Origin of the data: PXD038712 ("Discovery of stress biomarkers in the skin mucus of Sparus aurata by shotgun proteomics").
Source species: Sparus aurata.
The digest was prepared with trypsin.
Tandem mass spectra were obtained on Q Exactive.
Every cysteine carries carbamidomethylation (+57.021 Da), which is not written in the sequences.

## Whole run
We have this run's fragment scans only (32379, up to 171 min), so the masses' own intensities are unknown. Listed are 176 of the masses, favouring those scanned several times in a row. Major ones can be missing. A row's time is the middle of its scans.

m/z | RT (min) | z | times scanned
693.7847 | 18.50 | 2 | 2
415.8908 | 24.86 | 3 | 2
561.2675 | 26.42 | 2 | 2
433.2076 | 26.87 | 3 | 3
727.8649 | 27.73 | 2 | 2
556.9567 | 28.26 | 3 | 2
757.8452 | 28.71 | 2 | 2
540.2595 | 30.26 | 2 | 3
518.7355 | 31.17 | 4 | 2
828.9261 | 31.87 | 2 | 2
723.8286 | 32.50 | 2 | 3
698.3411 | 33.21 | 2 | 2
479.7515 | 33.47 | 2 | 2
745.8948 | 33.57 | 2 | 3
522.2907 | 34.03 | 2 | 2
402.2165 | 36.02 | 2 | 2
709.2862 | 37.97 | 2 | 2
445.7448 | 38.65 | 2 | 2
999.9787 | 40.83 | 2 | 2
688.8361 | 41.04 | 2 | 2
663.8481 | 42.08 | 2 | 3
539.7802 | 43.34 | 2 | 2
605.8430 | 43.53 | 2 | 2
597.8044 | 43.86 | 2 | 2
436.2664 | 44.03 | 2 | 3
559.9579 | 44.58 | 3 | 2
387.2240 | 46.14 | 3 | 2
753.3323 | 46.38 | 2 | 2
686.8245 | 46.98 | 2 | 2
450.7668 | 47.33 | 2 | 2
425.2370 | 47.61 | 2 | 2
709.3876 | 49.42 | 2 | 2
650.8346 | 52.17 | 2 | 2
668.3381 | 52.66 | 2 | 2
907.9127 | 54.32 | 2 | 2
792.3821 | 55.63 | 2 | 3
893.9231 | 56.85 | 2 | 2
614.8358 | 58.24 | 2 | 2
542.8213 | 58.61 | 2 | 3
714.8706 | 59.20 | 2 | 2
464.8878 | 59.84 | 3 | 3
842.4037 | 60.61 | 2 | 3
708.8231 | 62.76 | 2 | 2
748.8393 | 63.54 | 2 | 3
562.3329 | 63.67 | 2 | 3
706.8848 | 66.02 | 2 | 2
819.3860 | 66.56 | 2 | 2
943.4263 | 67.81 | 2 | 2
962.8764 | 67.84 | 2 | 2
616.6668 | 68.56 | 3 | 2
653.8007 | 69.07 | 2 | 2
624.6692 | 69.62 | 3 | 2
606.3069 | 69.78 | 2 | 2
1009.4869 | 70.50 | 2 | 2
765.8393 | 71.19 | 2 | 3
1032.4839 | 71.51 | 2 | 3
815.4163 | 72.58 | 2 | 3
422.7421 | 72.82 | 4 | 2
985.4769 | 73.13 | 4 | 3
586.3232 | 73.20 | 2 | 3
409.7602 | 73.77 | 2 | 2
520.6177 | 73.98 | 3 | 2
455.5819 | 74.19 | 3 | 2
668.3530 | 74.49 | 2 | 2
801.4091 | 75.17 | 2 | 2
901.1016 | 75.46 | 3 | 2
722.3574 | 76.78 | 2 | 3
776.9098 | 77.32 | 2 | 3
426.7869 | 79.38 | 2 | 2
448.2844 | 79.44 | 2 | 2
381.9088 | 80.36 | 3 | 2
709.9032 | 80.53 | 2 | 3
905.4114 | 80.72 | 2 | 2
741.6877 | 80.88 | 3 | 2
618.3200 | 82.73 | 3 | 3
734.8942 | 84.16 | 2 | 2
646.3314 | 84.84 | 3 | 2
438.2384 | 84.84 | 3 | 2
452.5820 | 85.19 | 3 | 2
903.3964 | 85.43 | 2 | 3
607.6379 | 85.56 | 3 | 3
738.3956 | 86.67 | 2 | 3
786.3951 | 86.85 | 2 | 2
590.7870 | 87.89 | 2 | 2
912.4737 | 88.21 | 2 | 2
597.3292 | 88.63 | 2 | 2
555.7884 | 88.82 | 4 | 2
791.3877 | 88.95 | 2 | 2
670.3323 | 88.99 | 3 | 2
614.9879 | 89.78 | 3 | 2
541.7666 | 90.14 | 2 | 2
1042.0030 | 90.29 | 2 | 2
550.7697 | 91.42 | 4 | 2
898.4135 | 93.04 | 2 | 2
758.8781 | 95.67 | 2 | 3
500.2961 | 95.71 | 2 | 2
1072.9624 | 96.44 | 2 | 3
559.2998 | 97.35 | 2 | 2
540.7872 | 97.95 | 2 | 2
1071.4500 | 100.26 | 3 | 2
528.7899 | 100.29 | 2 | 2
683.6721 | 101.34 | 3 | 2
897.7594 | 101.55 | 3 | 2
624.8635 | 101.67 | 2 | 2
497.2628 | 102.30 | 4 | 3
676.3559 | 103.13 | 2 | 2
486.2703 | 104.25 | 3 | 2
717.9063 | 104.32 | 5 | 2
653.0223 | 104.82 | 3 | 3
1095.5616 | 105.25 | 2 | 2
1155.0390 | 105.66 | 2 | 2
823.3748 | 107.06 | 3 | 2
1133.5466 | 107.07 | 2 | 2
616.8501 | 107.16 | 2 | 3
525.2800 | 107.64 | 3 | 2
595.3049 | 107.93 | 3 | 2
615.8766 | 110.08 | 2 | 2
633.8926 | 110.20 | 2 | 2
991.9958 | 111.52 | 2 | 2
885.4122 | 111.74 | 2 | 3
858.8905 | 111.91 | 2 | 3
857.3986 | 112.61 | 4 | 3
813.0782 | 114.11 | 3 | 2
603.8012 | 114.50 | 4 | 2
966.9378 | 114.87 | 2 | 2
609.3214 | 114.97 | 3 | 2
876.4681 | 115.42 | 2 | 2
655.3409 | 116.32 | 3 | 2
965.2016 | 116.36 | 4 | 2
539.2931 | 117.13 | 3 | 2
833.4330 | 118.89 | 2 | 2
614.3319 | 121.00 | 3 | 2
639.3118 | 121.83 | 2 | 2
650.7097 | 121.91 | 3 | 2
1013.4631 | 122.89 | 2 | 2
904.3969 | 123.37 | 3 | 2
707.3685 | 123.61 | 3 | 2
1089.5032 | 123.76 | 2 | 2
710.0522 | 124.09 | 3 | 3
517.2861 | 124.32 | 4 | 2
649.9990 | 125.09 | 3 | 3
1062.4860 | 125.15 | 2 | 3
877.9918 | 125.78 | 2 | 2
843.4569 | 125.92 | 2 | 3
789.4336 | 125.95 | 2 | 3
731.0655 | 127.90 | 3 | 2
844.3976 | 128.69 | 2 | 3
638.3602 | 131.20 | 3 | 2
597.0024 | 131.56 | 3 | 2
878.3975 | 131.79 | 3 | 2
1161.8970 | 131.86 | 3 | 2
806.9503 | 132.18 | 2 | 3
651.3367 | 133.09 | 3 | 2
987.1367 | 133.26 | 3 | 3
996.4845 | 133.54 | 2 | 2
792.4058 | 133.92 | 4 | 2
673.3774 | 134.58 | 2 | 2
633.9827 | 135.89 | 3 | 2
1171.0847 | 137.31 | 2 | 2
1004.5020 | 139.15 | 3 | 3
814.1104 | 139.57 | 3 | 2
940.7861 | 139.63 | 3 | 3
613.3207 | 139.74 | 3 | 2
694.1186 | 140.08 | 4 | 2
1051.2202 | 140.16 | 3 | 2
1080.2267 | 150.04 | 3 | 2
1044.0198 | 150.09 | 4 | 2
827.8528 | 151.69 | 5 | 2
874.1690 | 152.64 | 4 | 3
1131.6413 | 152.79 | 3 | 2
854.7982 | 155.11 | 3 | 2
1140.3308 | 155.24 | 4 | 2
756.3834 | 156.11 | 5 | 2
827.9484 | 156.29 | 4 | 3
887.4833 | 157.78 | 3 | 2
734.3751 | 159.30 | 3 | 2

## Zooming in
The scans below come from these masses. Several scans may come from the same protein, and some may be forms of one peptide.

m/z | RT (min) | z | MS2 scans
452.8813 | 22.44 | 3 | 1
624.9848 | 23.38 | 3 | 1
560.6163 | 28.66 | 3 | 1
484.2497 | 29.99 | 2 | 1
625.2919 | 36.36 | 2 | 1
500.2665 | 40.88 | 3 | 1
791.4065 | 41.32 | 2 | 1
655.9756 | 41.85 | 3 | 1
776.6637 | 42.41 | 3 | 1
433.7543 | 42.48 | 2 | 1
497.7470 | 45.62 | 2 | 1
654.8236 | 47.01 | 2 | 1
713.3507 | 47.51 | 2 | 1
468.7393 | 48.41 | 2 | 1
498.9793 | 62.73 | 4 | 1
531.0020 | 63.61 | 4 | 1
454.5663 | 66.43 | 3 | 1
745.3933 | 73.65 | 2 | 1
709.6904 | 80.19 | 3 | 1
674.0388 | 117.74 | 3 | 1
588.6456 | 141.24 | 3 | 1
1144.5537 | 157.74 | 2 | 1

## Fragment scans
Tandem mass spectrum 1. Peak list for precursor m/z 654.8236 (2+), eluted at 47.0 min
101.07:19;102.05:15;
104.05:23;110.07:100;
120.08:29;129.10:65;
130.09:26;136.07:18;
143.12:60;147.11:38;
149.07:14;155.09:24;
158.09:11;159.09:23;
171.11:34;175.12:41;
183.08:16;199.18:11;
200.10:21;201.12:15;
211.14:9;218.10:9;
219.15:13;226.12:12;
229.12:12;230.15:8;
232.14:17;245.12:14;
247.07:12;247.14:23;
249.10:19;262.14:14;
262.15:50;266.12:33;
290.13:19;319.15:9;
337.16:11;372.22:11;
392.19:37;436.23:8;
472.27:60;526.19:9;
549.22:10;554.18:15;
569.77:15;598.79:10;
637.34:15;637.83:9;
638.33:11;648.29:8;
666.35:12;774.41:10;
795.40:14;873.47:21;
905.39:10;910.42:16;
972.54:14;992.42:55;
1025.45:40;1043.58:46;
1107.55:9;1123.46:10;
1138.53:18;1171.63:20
Suggested sequence: GLIDDEGHPLDK
Probability: 0.99
Peak assignments: [(110.07, "imm. H"), (129.10, "y1-18"), (143.12, "a2"), (472.27, "y4"), (1025.45, "y9"), (147.11, "y1"), (171.11, "b2"), (130.09, "y1-17"), (1138.53, "y10"), (910.42, "y8"), (102.05, "imm. E"), (569.77, "y10^2"), (795.40, "y7"), (262.14, "y2"), (666.35, "y6")]

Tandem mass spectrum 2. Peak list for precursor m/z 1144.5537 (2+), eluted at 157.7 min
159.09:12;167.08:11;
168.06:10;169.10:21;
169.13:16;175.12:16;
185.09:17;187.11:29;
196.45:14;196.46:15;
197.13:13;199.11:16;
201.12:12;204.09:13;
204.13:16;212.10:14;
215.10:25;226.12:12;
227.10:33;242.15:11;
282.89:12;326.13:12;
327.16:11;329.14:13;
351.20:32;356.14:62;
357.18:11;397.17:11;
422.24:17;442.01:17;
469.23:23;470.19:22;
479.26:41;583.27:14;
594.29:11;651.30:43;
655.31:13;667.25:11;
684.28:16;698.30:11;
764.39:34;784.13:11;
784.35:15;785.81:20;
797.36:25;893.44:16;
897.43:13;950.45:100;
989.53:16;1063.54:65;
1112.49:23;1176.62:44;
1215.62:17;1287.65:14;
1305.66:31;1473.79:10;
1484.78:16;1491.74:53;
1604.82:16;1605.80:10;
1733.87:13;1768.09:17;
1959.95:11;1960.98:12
Suggested sequence: DVNPEEIWEIIGELGDGAFGK
Probability: 0.99
Peak assignments: [(950.45, "y10"), (1063.54, "y11"), (356.14, "PEE internal"), (1491.74, "y14"), (1176.62, "y12"), (651.30, "y7"), (479.26, "y5"), (764.39, "y8"), (227.10, "PE internal"), (351.20, "y3"), (1305.66, "y13"), (187.11, "a2"), (797.36, "b7"), (215.10, "b2"), (469.23, "PEEI internal"), (1112.49, "b9"), (470.19, "NPEE internal"), (422.24, "y4"), (204.13, "y2"), (199.11, "PE-28 internal"), (1604.82, "y15"), (893.44, "y9"), (684.28, "b6"), (784.35, "PEEIWE internal"), (212.10, "NP internal"), (1287.65, "y13-18"), (329.14, "b3"), (1733.87, "y16"), (655.31, "PEEIW internal"), (159.09, "imm. W"), (1959.95, "y18"), (357.18, "GELG internal"), (594.29, "y6"), (667.25, "b6-17")]

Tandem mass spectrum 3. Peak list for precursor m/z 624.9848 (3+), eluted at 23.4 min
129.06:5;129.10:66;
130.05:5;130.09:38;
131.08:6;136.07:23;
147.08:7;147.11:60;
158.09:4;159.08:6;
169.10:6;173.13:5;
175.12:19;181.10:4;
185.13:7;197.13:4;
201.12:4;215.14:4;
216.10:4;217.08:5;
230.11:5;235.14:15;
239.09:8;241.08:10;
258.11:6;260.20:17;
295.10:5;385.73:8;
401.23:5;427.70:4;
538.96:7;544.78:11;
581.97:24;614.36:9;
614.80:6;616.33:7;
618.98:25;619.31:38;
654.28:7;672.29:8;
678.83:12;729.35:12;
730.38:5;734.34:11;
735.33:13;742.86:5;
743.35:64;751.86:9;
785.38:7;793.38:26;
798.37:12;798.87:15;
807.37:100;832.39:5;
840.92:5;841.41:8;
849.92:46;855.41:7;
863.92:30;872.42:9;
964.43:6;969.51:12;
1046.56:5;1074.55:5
Suggested sequence: EEREQLSAERQEQIK
Probability: 0.99
Peak assignments: [(807.37, "b13^2"), (129.10, "y1-18"), (743.35, "b12^2"), (147.11, "y1"), (619.31, "parent-17^3"), (130.09, "y1-17"), (863.92, "b14^2"), (618.98, "parent-18^3"), (581.97, "y14^3"), (260.20, "y2"), (798.87, "b13-17^2"), (678.83, "b11^2"), (798.37, "b13-18^2"), (734.34, "b12-18^2"), (544.78, "y9^2"), (241.08, "b2-18"), (672.29, "b5"), (855.41, "b14-17^2"), (538.96, "y13^3"), (785.38, "b6"), (654.28, "b5-18"), (131.08, "SA-28 internal"), (614.80, "b10^2"), (159.08, "SA internal"), (258.11, "EQ internal"), (401.23, "y6^2"), (173.13, "LS-28 internal"), (230.11, "EQ-28 internal"), (427.70, "b7-18^2"), (201.12, "LS internal")]

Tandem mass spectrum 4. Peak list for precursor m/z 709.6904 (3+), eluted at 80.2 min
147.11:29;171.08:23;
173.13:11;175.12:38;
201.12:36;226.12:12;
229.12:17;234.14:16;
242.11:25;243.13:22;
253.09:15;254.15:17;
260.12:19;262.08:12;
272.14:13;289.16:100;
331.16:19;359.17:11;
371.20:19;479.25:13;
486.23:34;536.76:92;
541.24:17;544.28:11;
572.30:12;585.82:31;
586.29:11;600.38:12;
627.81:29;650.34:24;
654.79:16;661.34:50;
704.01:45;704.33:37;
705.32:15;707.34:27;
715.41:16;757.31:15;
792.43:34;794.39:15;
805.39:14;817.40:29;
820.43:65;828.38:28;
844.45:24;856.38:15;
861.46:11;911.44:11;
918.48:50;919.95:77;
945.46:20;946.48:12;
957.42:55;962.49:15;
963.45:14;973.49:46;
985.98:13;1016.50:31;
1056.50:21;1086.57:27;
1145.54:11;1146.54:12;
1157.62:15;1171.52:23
Suggested sequence: RVDDLNDEIRQLQQDNR
Probability: 0.90
Peak assignments: [(289.16, "y2"), (919.95, "b15^2"), (957.42, "b8"), (704.01, "parent-17^3"), (175.12, "y1"), (486.23, "b4"), (585.82, "y9^2"), (828.38, "b7"), (650.34, "y10^2"), (371.20, "b3"), (272.14, "y2-17"), (985.98, "y16^2"), (586.29, "y14^3"), (911.44, "b15-17^2")]

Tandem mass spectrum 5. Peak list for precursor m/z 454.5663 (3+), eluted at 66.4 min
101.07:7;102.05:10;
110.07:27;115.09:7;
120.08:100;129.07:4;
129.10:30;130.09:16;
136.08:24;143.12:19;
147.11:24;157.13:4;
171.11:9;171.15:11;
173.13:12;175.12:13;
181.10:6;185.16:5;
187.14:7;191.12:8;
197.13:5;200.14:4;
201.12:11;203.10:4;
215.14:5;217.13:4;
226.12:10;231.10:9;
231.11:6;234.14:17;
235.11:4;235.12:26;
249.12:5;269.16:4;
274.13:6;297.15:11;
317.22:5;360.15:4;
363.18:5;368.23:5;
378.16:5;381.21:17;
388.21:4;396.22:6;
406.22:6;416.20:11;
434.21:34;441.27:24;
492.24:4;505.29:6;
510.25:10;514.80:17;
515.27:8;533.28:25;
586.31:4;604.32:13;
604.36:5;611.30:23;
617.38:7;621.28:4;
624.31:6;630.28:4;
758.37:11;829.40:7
Suggested sequence: HPGAAVAFTEFSK
Probability: 0.99
Peak assignments: [(120.08, "imm. F"), (434.21, "b5"), (129.10, "y1-18"), (110.07, "imm. H"), (235.12, "b2"), (533.28, "b6"), (147.11, "y1"), (611.30, "y5"), (143.12, "AV-28 internal"), (381.21, "y3"), (234.14, "y2"), (130.09, "y1-17"), (604.32, "b7"), (758.37, "y6"), (416.20, "b5-18"), (297.15, "PGAA internal"), (510.25, "y4"), (226.12, "PGA internal"), (102.05, "imm. E"), (231.10, "TE internal"), (171.11, "AV internal"), (515.27, "b6-18"), (101.07, "GA-28 internal"), (829.40, "y7"), (274.13, "b3-18"), (505.29, "a6"), (406.22, "a5"), (396.22, "PGAAV internal"), (231.11, "FT-18 internal"), (378.16, "FTE internal"), (249.12, "FT internal"), (363.18, "b4"), (129.07, "GA internal"), (492.24, "y4-18"), (235.11, "FS internal"), (203.10, "TE-28 internal"), (360.15, "FTE-18 internal"), (586.31, "b7-18")]

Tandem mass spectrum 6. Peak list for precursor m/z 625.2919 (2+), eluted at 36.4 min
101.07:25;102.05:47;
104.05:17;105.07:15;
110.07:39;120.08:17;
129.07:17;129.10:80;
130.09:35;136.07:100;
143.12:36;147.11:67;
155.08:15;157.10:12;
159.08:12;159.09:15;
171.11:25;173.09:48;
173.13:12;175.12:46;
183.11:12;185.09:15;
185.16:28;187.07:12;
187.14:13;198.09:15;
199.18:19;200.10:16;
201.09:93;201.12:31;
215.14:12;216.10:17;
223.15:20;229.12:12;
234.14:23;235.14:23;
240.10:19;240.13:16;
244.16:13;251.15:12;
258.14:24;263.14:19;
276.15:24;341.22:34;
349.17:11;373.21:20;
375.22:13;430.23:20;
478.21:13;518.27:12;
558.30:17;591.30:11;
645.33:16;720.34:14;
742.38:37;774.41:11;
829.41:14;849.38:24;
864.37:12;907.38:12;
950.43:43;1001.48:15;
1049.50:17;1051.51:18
Suggested sequence: AEVTEEIEDSK
Probability: 0.99
Peak assignments: [(201.09, "b2"), (129.10, "y1-18"), (147.11, "y1"), (173.09, "a2"), (102.05, "imm. E"), (950.43, "y8"), (130.09, "y1-17"), (849.38, "y7"), (234.14, "y2"), (1049.50, "y9"), (720.34, "y6"), (478.21, "y4"), (349.17, "y3"), (591.30, "y5")]

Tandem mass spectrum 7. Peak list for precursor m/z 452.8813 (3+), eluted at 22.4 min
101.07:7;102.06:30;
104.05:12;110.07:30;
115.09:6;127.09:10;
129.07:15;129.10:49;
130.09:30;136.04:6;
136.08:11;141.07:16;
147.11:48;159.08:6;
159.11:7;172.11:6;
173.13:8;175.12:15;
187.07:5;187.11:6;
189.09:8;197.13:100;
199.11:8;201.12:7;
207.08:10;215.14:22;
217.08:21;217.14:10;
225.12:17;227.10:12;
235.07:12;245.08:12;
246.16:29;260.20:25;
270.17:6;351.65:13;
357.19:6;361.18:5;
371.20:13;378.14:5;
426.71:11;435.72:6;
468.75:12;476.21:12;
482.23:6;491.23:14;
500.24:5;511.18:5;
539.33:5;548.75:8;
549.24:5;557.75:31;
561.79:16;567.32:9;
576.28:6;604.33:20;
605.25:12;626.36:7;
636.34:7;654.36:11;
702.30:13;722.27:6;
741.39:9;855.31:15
Suggested sequence: ELDEEHSQEIK
Probability: 0.99
Peak assignments: [(129.10, "y1-18"), (147.11, "y1"), (557.75, "y9^2"), (110.07, "imm. H"), (130.09, "y1-17"), (102.06, "a1"), (260.20, "y2"), (215.14, "a2"), (604.33, "y5"), (225.12, "b2-18"), (491.23, "y8-18^2"), (371.20, "y6^2"), (426.71, "y7-18^2"), (741.39, "y6"), (548.75, "y9-18^2"), (101.07, "imm. Q"), (435.72, "y7^2"), (500.24, "y8^2"), (511.18, "DEEH internal"), (549.24, "y9-17^2")]

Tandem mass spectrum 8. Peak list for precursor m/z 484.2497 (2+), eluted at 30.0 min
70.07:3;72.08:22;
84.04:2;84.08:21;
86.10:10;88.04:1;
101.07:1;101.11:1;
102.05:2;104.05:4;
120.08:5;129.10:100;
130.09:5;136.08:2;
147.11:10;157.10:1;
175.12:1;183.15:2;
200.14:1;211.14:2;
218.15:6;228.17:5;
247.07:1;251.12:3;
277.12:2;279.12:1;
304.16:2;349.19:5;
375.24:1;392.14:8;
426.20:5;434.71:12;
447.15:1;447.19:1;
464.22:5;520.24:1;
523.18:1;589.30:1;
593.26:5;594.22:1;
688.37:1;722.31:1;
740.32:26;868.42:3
Suggested sequence: VKFEDMAK
Probability: 0.99
Peak assignments: [(129.10, "y1-18"), (740.32, "y6"), (72.08, "imm. V"), (84.08, "imm. K-17"), (434.71, "y7^2"), (147.11, "y1"), (392.14, "FED internal"), (218.15, "y2"), (130.09, "y1-17"), (349.19, "y3"), (120.08, "imm. F"), (426.20, "y7-17^2"), (464.22, "y4"), (593.26, "y5"), (228.17, "b2"), (104.05, "imm. M"), (868.42, "y7"), (277.12, "FE internal"), (84.04, "imm. E-18"), (102.05, "imm. E"), (211.14, "b2-17"), (375.24, "b3"), (247.07, "DM internal"), (447.15, "EDMA internal"), (520.24, "KFED internal"), (722.31, "y6-18"), (447.19, "y4-17"), (101.11, "imm. K"), (523.18, "FEDM internal"), (88.04, "imm. D"), (200.14, "y2-18")]

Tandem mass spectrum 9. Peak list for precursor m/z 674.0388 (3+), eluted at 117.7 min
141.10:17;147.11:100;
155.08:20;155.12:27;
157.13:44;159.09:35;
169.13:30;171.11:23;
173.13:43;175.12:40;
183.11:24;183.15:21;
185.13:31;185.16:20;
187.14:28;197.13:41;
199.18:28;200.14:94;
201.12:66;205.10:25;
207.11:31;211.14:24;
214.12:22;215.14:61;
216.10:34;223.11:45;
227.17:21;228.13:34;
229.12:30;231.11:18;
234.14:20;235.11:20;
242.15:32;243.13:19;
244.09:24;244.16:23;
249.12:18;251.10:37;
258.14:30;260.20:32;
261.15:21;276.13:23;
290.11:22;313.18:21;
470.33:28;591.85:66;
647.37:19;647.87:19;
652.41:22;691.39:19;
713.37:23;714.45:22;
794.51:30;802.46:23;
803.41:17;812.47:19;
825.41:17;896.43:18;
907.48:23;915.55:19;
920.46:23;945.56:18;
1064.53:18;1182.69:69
Suggested sequence: YSFGALAQPGPHPVQPLLK
Probability: 0.90
Peak assignments: [(147.11, "y1"), (1182.69, "y11"), (591.85, "y11^2"), (223.11, "a2"), (251.10, "b2"), (242.15, "GAL internal"), (260.20, "y2"), (794.51, "y7"), (470.33, "y4"), (187.14, "y3^2"), (276.13, "FGA internal"), (313.18, "LAQ internal"), (647.87, "y12-17^2 13C"), (691.39, "y13^2"), (647.37, "y12-17^2")]

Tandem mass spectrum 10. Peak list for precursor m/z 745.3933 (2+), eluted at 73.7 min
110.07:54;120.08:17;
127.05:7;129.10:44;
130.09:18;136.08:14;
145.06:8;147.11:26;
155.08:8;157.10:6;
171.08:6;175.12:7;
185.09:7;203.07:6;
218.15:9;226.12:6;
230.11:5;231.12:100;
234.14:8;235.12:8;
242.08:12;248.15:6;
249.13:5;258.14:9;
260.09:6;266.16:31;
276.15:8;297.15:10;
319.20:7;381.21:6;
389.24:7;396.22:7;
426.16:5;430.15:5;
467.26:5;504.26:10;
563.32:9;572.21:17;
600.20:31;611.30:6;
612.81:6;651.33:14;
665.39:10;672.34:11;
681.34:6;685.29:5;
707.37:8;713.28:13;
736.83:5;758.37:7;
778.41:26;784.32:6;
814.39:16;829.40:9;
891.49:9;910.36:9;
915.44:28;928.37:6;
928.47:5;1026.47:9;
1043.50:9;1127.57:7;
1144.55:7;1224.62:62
Relative to scan 5, this peptide measures about 128.09 Da heavier. The peaks in common include scan 5's y1, y2, y3, y5, y6 and y7.
Suggested sequence: KHPGAAVAFTEFSK
Probability: 0.99
Peak assignments: [(1224.62, "y12"), (110.07, "imm. H"), (129.10, "y1-18"), (266.16, "b2"), (147.11, "y1"), (130.09, "y1-17"), (120.08, "imm. F"), (672.34, "b13^2"), (297.15, "PGAA internal"), (829.40, "y7"), (234.14, "y2"), (1127.57, "y11"), (758.37, "y6"), (396.22, "PGAAV internal"), (681.34, "y13^2"), (226.12, "PGA internal"), (611.30, "y5"), (612.81, "y12^2"), (381.21, "y3"), (248.15, "b2-18"), (249.13, "b2-17"), (928.47, "y8"), (467.26, "PGAAVA internal")]
Probable second peptide in the scan: GSDSTQTYFDIEK, charge 2, m/z 745.83; its peaks: b2 145.06, b3 260.09, y2 276.15, y3 389.24, y4 504.26, y5 651.33, y6 814.39, y7 915.44, y8 1043.50, y9 1144.55

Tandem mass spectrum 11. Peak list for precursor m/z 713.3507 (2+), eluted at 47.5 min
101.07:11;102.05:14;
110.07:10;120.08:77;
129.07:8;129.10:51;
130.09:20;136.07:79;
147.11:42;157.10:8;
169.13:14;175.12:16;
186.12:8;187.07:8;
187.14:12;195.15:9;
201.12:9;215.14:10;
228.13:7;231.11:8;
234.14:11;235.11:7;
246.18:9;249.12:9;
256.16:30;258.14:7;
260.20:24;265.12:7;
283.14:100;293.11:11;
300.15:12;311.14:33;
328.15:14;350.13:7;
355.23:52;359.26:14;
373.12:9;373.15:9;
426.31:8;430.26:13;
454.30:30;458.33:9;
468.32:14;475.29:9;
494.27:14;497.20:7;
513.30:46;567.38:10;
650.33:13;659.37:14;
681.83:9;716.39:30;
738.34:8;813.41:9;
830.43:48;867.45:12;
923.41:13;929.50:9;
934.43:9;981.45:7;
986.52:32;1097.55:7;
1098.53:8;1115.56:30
Suggested sequence: FYEGVNGPSTQVK
Probability: 0.99
Peak assignments: [(283.14, "a2"), (136.07, "imm. Y"), (120.08, "imm. F"), (129.10, "y1-18"), (830.43, "y8"), (147.11, "y1"), (311.14, "b2"), (986.52, "y10"), (716.39, "y7"), (1115.56, "y11"), (130.09, "y1-17"), (659.37, "y6"), (102.05, "imm. E"), (101.07, "imm. Q"), (293.11, "YE internal"), (246.18, "y2"), (475.29, "y4"), (929.50, "y9"), (813.41, "y8-17"), (1098.53, "y11-17"), (187.07, "EG internal"), (157.10, "GV internal"), (350.13, "YEG internal"), (497.20, "b4"), (228.13, "QV internal"), (1097.55, "y11-18"), (265.12, "YE-28 internal")]

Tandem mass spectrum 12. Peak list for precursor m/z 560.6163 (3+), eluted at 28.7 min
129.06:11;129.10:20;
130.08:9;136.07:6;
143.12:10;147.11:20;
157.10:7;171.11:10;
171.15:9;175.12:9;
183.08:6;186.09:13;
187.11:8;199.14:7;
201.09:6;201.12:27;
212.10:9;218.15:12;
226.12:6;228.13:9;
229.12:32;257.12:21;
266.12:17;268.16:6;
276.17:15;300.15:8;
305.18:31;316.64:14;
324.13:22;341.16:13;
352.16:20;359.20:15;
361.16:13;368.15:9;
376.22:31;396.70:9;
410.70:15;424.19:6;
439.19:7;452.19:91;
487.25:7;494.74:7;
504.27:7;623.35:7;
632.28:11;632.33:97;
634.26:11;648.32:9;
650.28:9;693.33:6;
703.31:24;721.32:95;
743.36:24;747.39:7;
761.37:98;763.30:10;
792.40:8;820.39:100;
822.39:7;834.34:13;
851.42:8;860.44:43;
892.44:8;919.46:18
Suggested sequence: DAHQPTAVVEAGQASAK
Probability: 0.90
Peak assignments: [(820.39, "b8"), (761.37, "y8"), (632.33, "y7"), (721.32, "b7"), (452.19, "b4"), (860.44, "y9"), (229.12, "VE internal"), (305.18, "y3"), (376.22, "y4"), (201.12, "y2-17"), (743.36, "y8-18"), (703.31, "b7-18"), (324.13, "b3"), (257.12, "AGQ internal"), (352.16, "b7-18^2"), (147.11, "y1"), (129.10, "y1-18"), (919.46, "b9"), (266.12, "HQ internal"), (410.70, "b8^2"), (316.64, "b6-18^2"), (186.09, "GQ internal"), (361.16, "b7^2"), (218.15, "y2"), (632.28, "b6-18"), (129.06, "AG internal"), (171.11, "AV internal"), (143.12, "AV-28 internal"), (650.28, "b6"), (130.08, "y1-17"), (171.15, "VV-28 internal"), (792.40, "a8"), (300.15, "VEA internal"), (487.25, "y5-17"), (504.27, "y5"), (747.39, "y15^2"), (199.14, "VV internal"), (201.09, "EA internal"), (226.12, "QP internal"), (424.19, "a4"), (693.33, "a7"), (183.08, "EA-18 internal")]

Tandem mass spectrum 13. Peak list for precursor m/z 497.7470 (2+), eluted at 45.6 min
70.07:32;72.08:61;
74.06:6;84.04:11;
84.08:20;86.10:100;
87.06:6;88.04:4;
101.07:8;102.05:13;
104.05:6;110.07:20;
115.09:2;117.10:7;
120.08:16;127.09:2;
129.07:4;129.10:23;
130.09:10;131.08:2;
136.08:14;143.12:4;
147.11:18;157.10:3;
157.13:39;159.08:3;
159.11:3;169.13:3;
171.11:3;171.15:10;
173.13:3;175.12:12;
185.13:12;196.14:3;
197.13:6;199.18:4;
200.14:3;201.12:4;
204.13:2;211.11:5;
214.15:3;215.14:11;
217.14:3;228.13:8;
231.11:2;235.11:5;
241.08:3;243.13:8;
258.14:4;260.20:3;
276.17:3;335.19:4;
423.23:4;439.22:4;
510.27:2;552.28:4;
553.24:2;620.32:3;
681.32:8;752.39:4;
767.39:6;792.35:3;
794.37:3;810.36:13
Suggested sequence: ALEEEFTR
Probability: 0.99
Peak assignments: [(86.10, "imm. L/I"), (157.13, "a2"), (120.08, "imm. F"), (810.36, "y6"), (102.05, "imm. E"), (175.12, "y1"), (185.13, "b2"), (84.04, "imm. E-18"), (681.32, "y5"), (74.06, "imm. T"), (423.23, "y3"), (552.28, "y4"), (276.17, "y2"), (792.35, "y6-18")]

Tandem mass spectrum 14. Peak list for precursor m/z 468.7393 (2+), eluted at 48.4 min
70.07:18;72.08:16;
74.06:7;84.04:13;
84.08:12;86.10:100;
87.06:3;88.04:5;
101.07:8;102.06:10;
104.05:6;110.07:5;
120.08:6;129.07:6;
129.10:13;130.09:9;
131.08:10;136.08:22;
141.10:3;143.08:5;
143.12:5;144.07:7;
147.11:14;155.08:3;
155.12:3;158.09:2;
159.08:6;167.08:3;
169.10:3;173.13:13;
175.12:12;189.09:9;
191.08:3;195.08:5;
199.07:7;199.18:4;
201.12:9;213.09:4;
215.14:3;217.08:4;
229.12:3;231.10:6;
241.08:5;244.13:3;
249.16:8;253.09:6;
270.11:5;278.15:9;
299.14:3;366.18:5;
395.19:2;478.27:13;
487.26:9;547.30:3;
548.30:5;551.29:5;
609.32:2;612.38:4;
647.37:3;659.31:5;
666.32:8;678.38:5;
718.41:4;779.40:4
Suggested sequence: EESISLMK
Probability: 0.99
Peak assignments: [(86.10, "imm. L/I"), (147.11, "y1"), (129.10, "y1-18"), (478.27, "y4"), (84.04, "imm. E-18"), (84.08, "imm. K-17"), (102.06, "a1"), (278.15, "y2"), (130.09, "y1-17"), (104.05, "imm. M"), (231.10, "a2"), (241.08, "b2-18"), (678.38, "y6")]

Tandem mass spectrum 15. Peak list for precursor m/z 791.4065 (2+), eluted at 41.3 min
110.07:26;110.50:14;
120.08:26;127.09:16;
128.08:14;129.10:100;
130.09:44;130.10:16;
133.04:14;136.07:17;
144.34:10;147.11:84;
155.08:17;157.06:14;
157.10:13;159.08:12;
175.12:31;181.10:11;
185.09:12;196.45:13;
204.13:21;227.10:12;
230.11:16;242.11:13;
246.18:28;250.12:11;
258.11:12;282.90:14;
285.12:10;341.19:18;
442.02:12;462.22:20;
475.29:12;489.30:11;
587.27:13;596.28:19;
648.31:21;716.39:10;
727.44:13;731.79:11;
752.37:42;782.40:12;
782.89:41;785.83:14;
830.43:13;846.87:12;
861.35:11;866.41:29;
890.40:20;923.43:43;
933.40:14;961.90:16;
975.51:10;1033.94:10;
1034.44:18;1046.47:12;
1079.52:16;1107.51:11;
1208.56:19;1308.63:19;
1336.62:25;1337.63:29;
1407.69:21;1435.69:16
Relative to scan 11, the neutral mass is about 156.11 Da heavier. Recurring here: scan 11's y1, y2, y4, y7 and y8.
Suggested sequence: RFYEGVNGPSTQVK
Probability: 0.99
Peak assignments: [(129.10, "y1-18"), (147.11, "y1"), (130.09, "y1-17"), (923.43, "b8"), (752.37, "b6"), (782.89, "parent-17^2"), (1337.63, "b12 13C"), (866.41, "b7"), (246.18, "y2"), (120.08, "imm. F"), (1336.62, "b12"), (1407.69, "y13-18"), (462.22, "b8^2"), (596.28, "b4"), (1208.56, "b11"), (1308.63, "a12"), (136.07, "imm. Y"), (155.08, "GP internal"), (230.11, "TQ internal"), (127.09, "GP-28 internal"), (1435.69, "b13"), (157.10, "GV internal"), (242.11, "GPS internal"), (830.43, "y8"), (185.09, "PS internal"), (782.40, "parent-18^2"), (475.29, "y4"), (716.39, "y7")]

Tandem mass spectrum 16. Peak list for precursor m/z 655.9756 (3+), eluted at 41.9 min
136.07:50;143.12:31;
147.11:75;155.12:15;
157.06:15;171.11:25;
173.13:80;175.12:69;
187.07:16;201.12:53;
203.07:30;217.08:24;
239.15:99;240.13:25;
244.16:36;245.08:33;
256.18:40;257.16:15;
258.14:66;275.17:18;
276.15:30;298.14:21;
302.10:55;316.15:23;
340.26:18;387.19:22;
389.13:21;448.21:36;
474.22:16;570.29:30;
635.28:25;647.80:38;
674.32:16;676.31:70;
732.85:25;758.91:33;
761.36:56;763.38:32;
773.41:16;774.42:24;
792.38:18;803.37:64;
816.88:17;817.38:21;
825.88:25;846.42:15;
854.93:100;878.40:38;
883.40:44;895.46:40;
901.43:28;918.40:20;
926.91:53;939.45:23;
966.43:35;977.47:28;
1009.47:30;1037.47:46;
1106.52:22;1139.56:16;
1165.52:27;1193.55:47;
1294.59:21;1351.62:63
Suggested sequence: LSDEGLGTSEVDKTEEEK
Probability: 0.99
Peak assignments: [(173.13, "a2"), (147.11, "y1"), (676.31, "y12^2"), (258.14, "y2-18"), (1351.62, "y12"), (761.36, "y14^2"), (302.10, "DEG internal"), (926.91, "y17^2"), (201.12, "b2"), (1193.55, "y10"), (883.40, "y16^2"), (647.80, "y11^2"), (878.40, "y7"), (245.08, "DE internal"), (763.38, "y6"), (143.12, "GL-28 internal"), (203.07, "SD internal"), (276.15, "y2"), (977.47, "y8"), (825.88, "y15^2"), (732.85, "y13^2"), (635.28, "y5"), (171.11, "GL internal"), (217.08, "SE internal"), (316.15, "b3"), (1106.52, "y9"), (387.19, "y3-18"), (389.13, "SDEG internal"), (1294.59, "y11"), (817.38, "y15-18^2 13C"), (298.14, "b3-18"), (918.40, "y17-17^2"), (816.88, "y15-18^2"), (474.22, "DKTE internal"), (187.07, "EG internal")]

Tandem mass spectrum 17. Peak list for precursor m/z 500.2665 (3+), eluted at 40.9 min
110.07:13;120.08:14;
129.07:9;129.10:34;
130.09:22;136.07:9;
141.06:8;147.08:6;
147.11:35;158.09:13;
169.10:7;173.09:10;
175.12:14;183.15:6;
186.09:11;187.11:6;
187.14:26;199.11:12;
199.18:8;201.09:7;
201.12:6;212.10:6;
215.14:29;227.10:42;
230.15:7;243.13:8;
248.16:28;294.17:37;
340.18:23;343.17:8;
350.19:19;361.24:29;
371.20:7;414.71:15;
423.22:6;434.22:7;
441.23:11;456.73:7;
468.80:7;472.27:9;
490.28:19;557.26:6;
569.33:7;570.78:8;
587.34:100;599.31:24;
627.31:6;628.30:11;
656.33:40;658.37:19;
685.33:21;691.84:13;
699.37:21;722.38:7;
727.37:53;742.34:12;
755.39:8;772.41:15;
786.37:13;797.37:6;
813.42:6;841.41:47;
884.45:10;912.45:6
Suggested sequence: VDRLDGANAPELTK
Probability: 0.99
Peak assignments: [(587.34, "y5"), (727.37, "b7"), (841.41, "b8"), (227.10, "PE internal"), (656.33, "b6"), (294.17, "y5^2"), (147.11, "y1"), (129.10, "y1-18"), (215.14, "LT internal"), (361.24, "y3"), (248.16, "y2"), (187.14, "LT-28 internal"), (599.31, "b5"), (340.18, "PEL internal"), (130.09, "y1-17"), (699.37, "a7"), (490.28, "y4"), (658.37, "y6"), (772.41, "y7"), (691.84, "y13-17^2"), (158.09, "AN-28 internal"), (199.11, "PE-28 internal"), (441.23, "PELT internal"), (186.09, "AN internal"), (884.45, "a9"), (472.27, "y4-18"), (129.07, "GA internal"), (243.13, "EL internal"), (755.39, "y7-17"), (230.15, "y2-18"), (456.73, "b9^2"), (371.20, "b3"), (169.10, "AP internal"), (569.33, "y5-18"), (912.45, "b9"), (187.11, "a2")]

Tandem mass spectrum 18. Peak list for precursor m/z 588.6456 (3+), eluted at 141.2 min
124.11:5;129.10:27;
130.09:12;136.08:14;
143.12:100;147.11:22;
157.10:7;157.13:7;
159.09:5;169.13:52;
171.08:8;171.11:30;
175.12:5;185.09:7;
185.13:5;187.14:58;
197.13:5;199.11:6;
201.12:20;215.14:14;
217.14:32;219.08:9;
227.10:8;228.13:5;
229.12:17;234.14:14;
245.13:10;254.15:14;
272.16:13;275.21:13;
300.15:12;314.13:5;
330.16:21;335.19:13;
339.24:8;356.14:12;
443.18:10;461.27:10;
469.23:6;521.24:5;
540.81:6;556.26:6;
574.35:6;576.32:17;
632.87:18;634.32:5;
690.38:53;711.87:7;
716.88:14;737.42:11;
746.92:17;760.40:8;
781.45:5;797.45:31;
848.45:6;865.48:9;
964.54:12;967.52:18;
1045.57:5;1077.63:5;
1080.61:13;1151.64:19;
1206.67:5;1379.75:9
Suggested sequence: LMSPEEIVQYIADKK
Probability: 0.99
Peak assignments: [(217.14, "a2"), (129.10, "y1-18"), (147.11, "y1"), (136.08, "imm. Y"), (716.88, "y12^2"), (275.21, "y2"), (964.54, "y8"), (130.09, "y1-17"), (356.14, "PEE internal"), (300.15, "IAD internal"), (737.42, "y6"), (245.13, "b2"), (443.18, "SPEE internal"), (461.27, "y4"), (865.48, "y7"), (760.40, "y13^2"), (848.45, "y7-17"), (469.23, "PEEI internal"), (574.35, "y5"), (1077.63, "y9"), (1206.67, "y10"), (314.13, "SPE internal")]

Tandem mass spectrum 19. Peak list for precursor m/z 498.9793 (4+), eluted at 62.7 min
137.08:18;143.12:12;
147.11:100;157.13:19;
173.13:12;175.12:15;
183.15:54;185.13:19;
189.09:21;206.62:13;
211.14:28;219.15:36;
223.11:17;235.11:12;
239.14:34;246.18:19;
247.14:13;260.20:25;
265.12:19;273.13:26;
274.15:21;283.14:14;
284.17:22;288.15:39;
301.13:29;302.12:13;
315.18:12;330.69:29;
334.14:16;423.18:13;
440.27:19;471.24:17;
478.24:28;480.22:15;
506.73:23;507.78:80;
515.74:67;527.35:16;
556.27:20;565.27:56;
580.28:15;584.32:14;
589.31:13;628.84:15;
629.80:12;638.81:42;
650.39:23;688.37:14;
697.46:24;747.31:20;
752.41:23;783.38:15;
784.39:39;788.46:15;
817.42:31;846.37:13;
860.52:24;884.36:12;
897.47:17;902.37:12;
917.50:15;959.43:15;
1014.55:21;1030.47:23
Suggested sequence: MTSYAYFVATCREEHK
Probability: 0.90
Peak assignments: [(147.11, "y1"), (515.74, "y8^2"), (565.27, "y9^2"), (638.81, "y10^2"), (506.73, "y8-18^2"), (1030.47, "y8"), (284.17, "y2"), (556.27, "y9-18^2"), (480.22, "y7^2"), (959.43, "y7"), (302.12, "b3-18"), (423.18, "TSYA internal"), (629.80, "y10-18^2")]

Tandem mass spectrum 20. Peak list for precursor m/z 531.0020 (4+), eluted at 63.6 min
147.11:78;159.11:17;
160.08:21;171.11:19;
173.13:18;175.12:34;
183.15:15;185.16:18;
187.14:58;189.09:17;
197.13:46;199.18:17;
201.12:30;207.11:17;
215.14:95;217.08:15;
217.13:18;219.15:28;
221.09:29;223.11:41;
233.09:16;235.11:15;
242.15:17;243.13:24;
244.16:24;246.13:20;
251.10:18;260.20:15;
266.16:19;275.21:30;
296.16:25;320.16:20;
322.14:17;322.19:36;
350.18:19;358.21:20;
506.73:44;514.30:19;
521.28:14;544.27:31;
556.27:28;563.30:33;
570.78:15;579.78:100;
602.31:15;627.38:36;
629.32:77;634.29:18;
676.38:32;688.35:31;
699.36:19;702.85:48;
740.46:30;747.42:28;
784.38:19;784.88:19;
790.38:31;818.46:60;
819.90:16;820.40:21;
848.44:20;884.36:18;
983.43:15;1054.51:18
Compared with scan 19, the neutral mass is about 128.09 Da heavier. Recurring here: that scan's y1. Shifted by that mass, divided by the ion's charge: scan 19's y7^2 to 544.27 (y8^2 here), y8^2 to 579.78 (y9^2 here), y9^2 to 629.32 (y10^2 here), y10^2 to 702.85 (y11^2 here).
Suggested sequence: MTSYAYFVATCREEHKK
Probability: 0.99
Peak assignments: [(579.78, "y9^2"), (147.11, "y1"), (629.32, "y10^2"), (702.85, "y11^2"), (544.27, "y8^2"), (275.21, "y2"), (820.40, "y13^2 13C"), (784.88, "y12^2 13C"), (784.38, "y12^2"), (322.14, "SYA internal"), (819.90, "y13^2"), (233.09, "b2"), (570.78, "y9-18^2")]
Probable second peptide in the scan: EIAALSDTIK, charge 2, m/z 530.80; its peaks: b2 243.13, y2 260.20, y5 563.30, y6 676.38, y7 747.42, y8 818.46

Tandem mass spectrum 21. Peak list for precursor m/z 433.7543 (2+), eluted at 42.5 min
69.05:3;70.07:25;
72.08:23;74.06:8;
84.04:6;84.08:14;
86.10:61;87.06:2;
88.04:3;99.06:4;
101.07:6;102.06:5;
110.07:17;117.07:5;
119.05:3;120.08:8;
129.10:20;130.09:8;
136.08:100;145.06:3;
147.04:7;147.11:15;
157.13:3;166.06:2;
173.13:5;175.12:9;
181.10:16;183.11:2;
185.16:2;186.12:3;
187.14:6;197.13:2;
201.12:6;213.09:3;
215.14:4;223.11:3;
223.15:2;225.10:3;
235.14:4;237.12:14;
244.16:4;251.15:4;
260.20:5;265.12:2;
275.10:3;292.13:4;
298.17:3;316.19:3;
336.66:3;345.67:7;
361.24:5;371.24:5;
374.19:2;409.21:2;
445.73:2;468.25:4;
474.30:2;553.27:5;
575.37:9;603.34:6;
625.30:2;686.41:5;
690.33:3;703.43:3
Suggested sequence: YQTLTLK
Probability: 0.99
Peak assignments: [(136.08, "imm. Y"), (86.10, "imm. L/I"), (129.10, "y1-18"), (147.11, "y1"), (84.08, "imm. K-17"), (575.37, "y5"), (74.06, "imm. T"), (130.09, "y1-17"), (187.14, "TL-28 internal"), (101.07, "imm. Q"), (84.04, "imm. Q-17"), (260.20, "y2"), (361.24, "y3"), (686.41, "y6-17"), (215.14, "TL internal"), (292.13, "b2"), (316.19, "TLT internal"), (275.10, "b2-17"), (298.17, "TLT-18 internal"), (703.43, "y6"), (197.13, "TL-18 internal")]

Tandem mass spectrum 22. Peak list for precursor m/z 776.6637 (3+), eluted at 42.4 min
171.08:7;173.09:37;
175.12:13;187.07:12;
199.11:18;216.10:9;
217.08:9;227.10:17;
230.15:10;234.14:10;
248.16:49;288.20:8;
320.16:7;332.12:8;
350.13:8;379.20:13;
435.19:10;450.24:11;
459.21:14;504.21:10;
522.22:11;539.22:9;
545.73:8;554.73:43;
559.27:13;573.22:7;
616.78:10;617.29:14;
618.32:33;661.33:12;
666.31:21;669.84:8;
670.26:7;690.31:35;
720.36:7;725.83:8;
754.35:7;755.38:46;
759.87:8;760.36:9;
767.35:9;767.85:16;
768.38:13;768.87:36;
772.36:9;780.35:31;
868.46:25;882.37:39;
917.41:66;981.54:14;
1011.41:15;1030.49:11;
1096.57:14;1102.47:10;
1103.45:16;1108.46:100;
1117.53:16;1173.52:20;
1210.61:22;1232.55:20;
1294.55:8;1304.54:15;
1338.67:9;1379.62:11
Suggested sequence: ADESTSQDTVSVPESETDSESK
Probability: 0.90
Peak assignments: [(1108.46, "y10"), (554.73, "y10^2"), (882.37, "y8"), (173.09, "y3-18^2"), (1103.45, "b11-18"), (1011.41, "y9"), (187.07, "b2"), (234.14, "y2"), (545.73, "y10-18^2"), (1294.55, "y12")]
Probable second peptide in the scan: TAFDSIHNSEAMTK, charge 2, m/z 776.36; its peaks: y2 248.16, b3 320.16, y3 379.20, b4 435.19, y4 450.24, b5 522.22, y6 666.31, b7 772.36, y7 780.35, y8 917.41, y9 1030.49, b10 1102.47, y10 1117.53, b11 1173.52, y11 1232.55, y12 1379.62

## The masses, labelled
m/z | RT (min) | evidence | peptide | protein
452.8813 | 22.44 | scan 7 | ELDEEHSQEIK | SLK
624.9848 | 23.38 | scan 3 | EEREQLSAERQEQIK | SMC3
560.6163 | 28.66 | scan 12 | DAHQPTAVVEAGQASAK | -
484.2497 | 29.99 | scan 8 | VKFEDMAK | HMGB2
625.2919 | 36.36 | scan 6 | AEVTEEIEDSK | SLK
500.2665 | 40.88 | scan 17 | VDRLDGANAPELTK | GLRX3
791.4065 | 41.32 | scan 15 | RFYEGVNGPSTQVK | eef1da
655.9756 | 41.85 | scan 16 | LSDEGLGTSEVDKTEEEK | SLK
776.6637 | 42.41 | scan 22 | ADESTSQDTVSVPESETDSESK | SLK
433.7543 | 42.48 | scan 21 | YQTLTLK | SMC3
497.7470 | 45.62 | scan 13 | ALEEEFTR | SLK
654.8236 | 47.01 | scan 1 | GLIDDEGHPLDK | rpz2
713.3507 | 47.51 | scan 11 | FYEGVNGPSTQVK | eef1da
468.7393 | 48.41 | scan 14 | EESISLMK | SMC3
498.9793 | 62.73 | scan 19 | MTSYAYFVATCREEHK | HMGB2
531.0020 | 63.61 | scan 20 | MTSYAYFVATCREEHKK | HMGB2
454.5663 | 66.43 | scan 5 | HPGAAVAFTEFSK | HMGB2
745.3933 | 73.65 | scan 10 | KHPGAAVAFTEFSK | HMGB2
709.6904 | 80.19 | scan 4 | RVDDLNDEIRQLQQDNR | SMC3
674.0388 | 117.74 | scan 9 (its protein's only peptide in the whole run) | YSFGALAQPGPHPVQPLLK | taf1 (rests on one peptide)
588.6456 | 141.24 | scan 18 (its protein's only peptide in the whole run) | LMSPEEIVQYIADKK | NDUFAB1 (rests on one peptide)
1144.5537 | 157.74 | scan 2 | DVNPEEIWEIIGELGDGAFGK | SLK

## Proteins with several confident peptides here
- Scans 2, 6, 7, 13, 16 and 22: 6 peptides of non-specific serine/threonine protein kinase (SLK, A0A671WEK7). These scans cover residues 27-47, 310-320, 381-398, 676-697, 1135-1145 and 1157-1164 of its 1204 residues.
- Scans 3, 4, 14 and 21: 4 peptides of Structural maintenance of chromosomes protein (SMC3, A0A671VZ42). These scans cover residues 173-180, 286-300, 796-812 and 957-963 of its 1217 residues.
- Scans 5, 8, 10, 19 and 20: 5 peptides of High mobility group protein B2 (HMGB2, A0A671UQI4). These scans cover residues 12-42 and 57-64 of its 216 residues.
- Scans 11 and 15: 2 peptides of Eukaryotic translation elongation factor 1 delta a (guanine nucleotide exchange protein) (eef1da, A0A671VK19). These scans cover residues 227-240 of its 456 residues.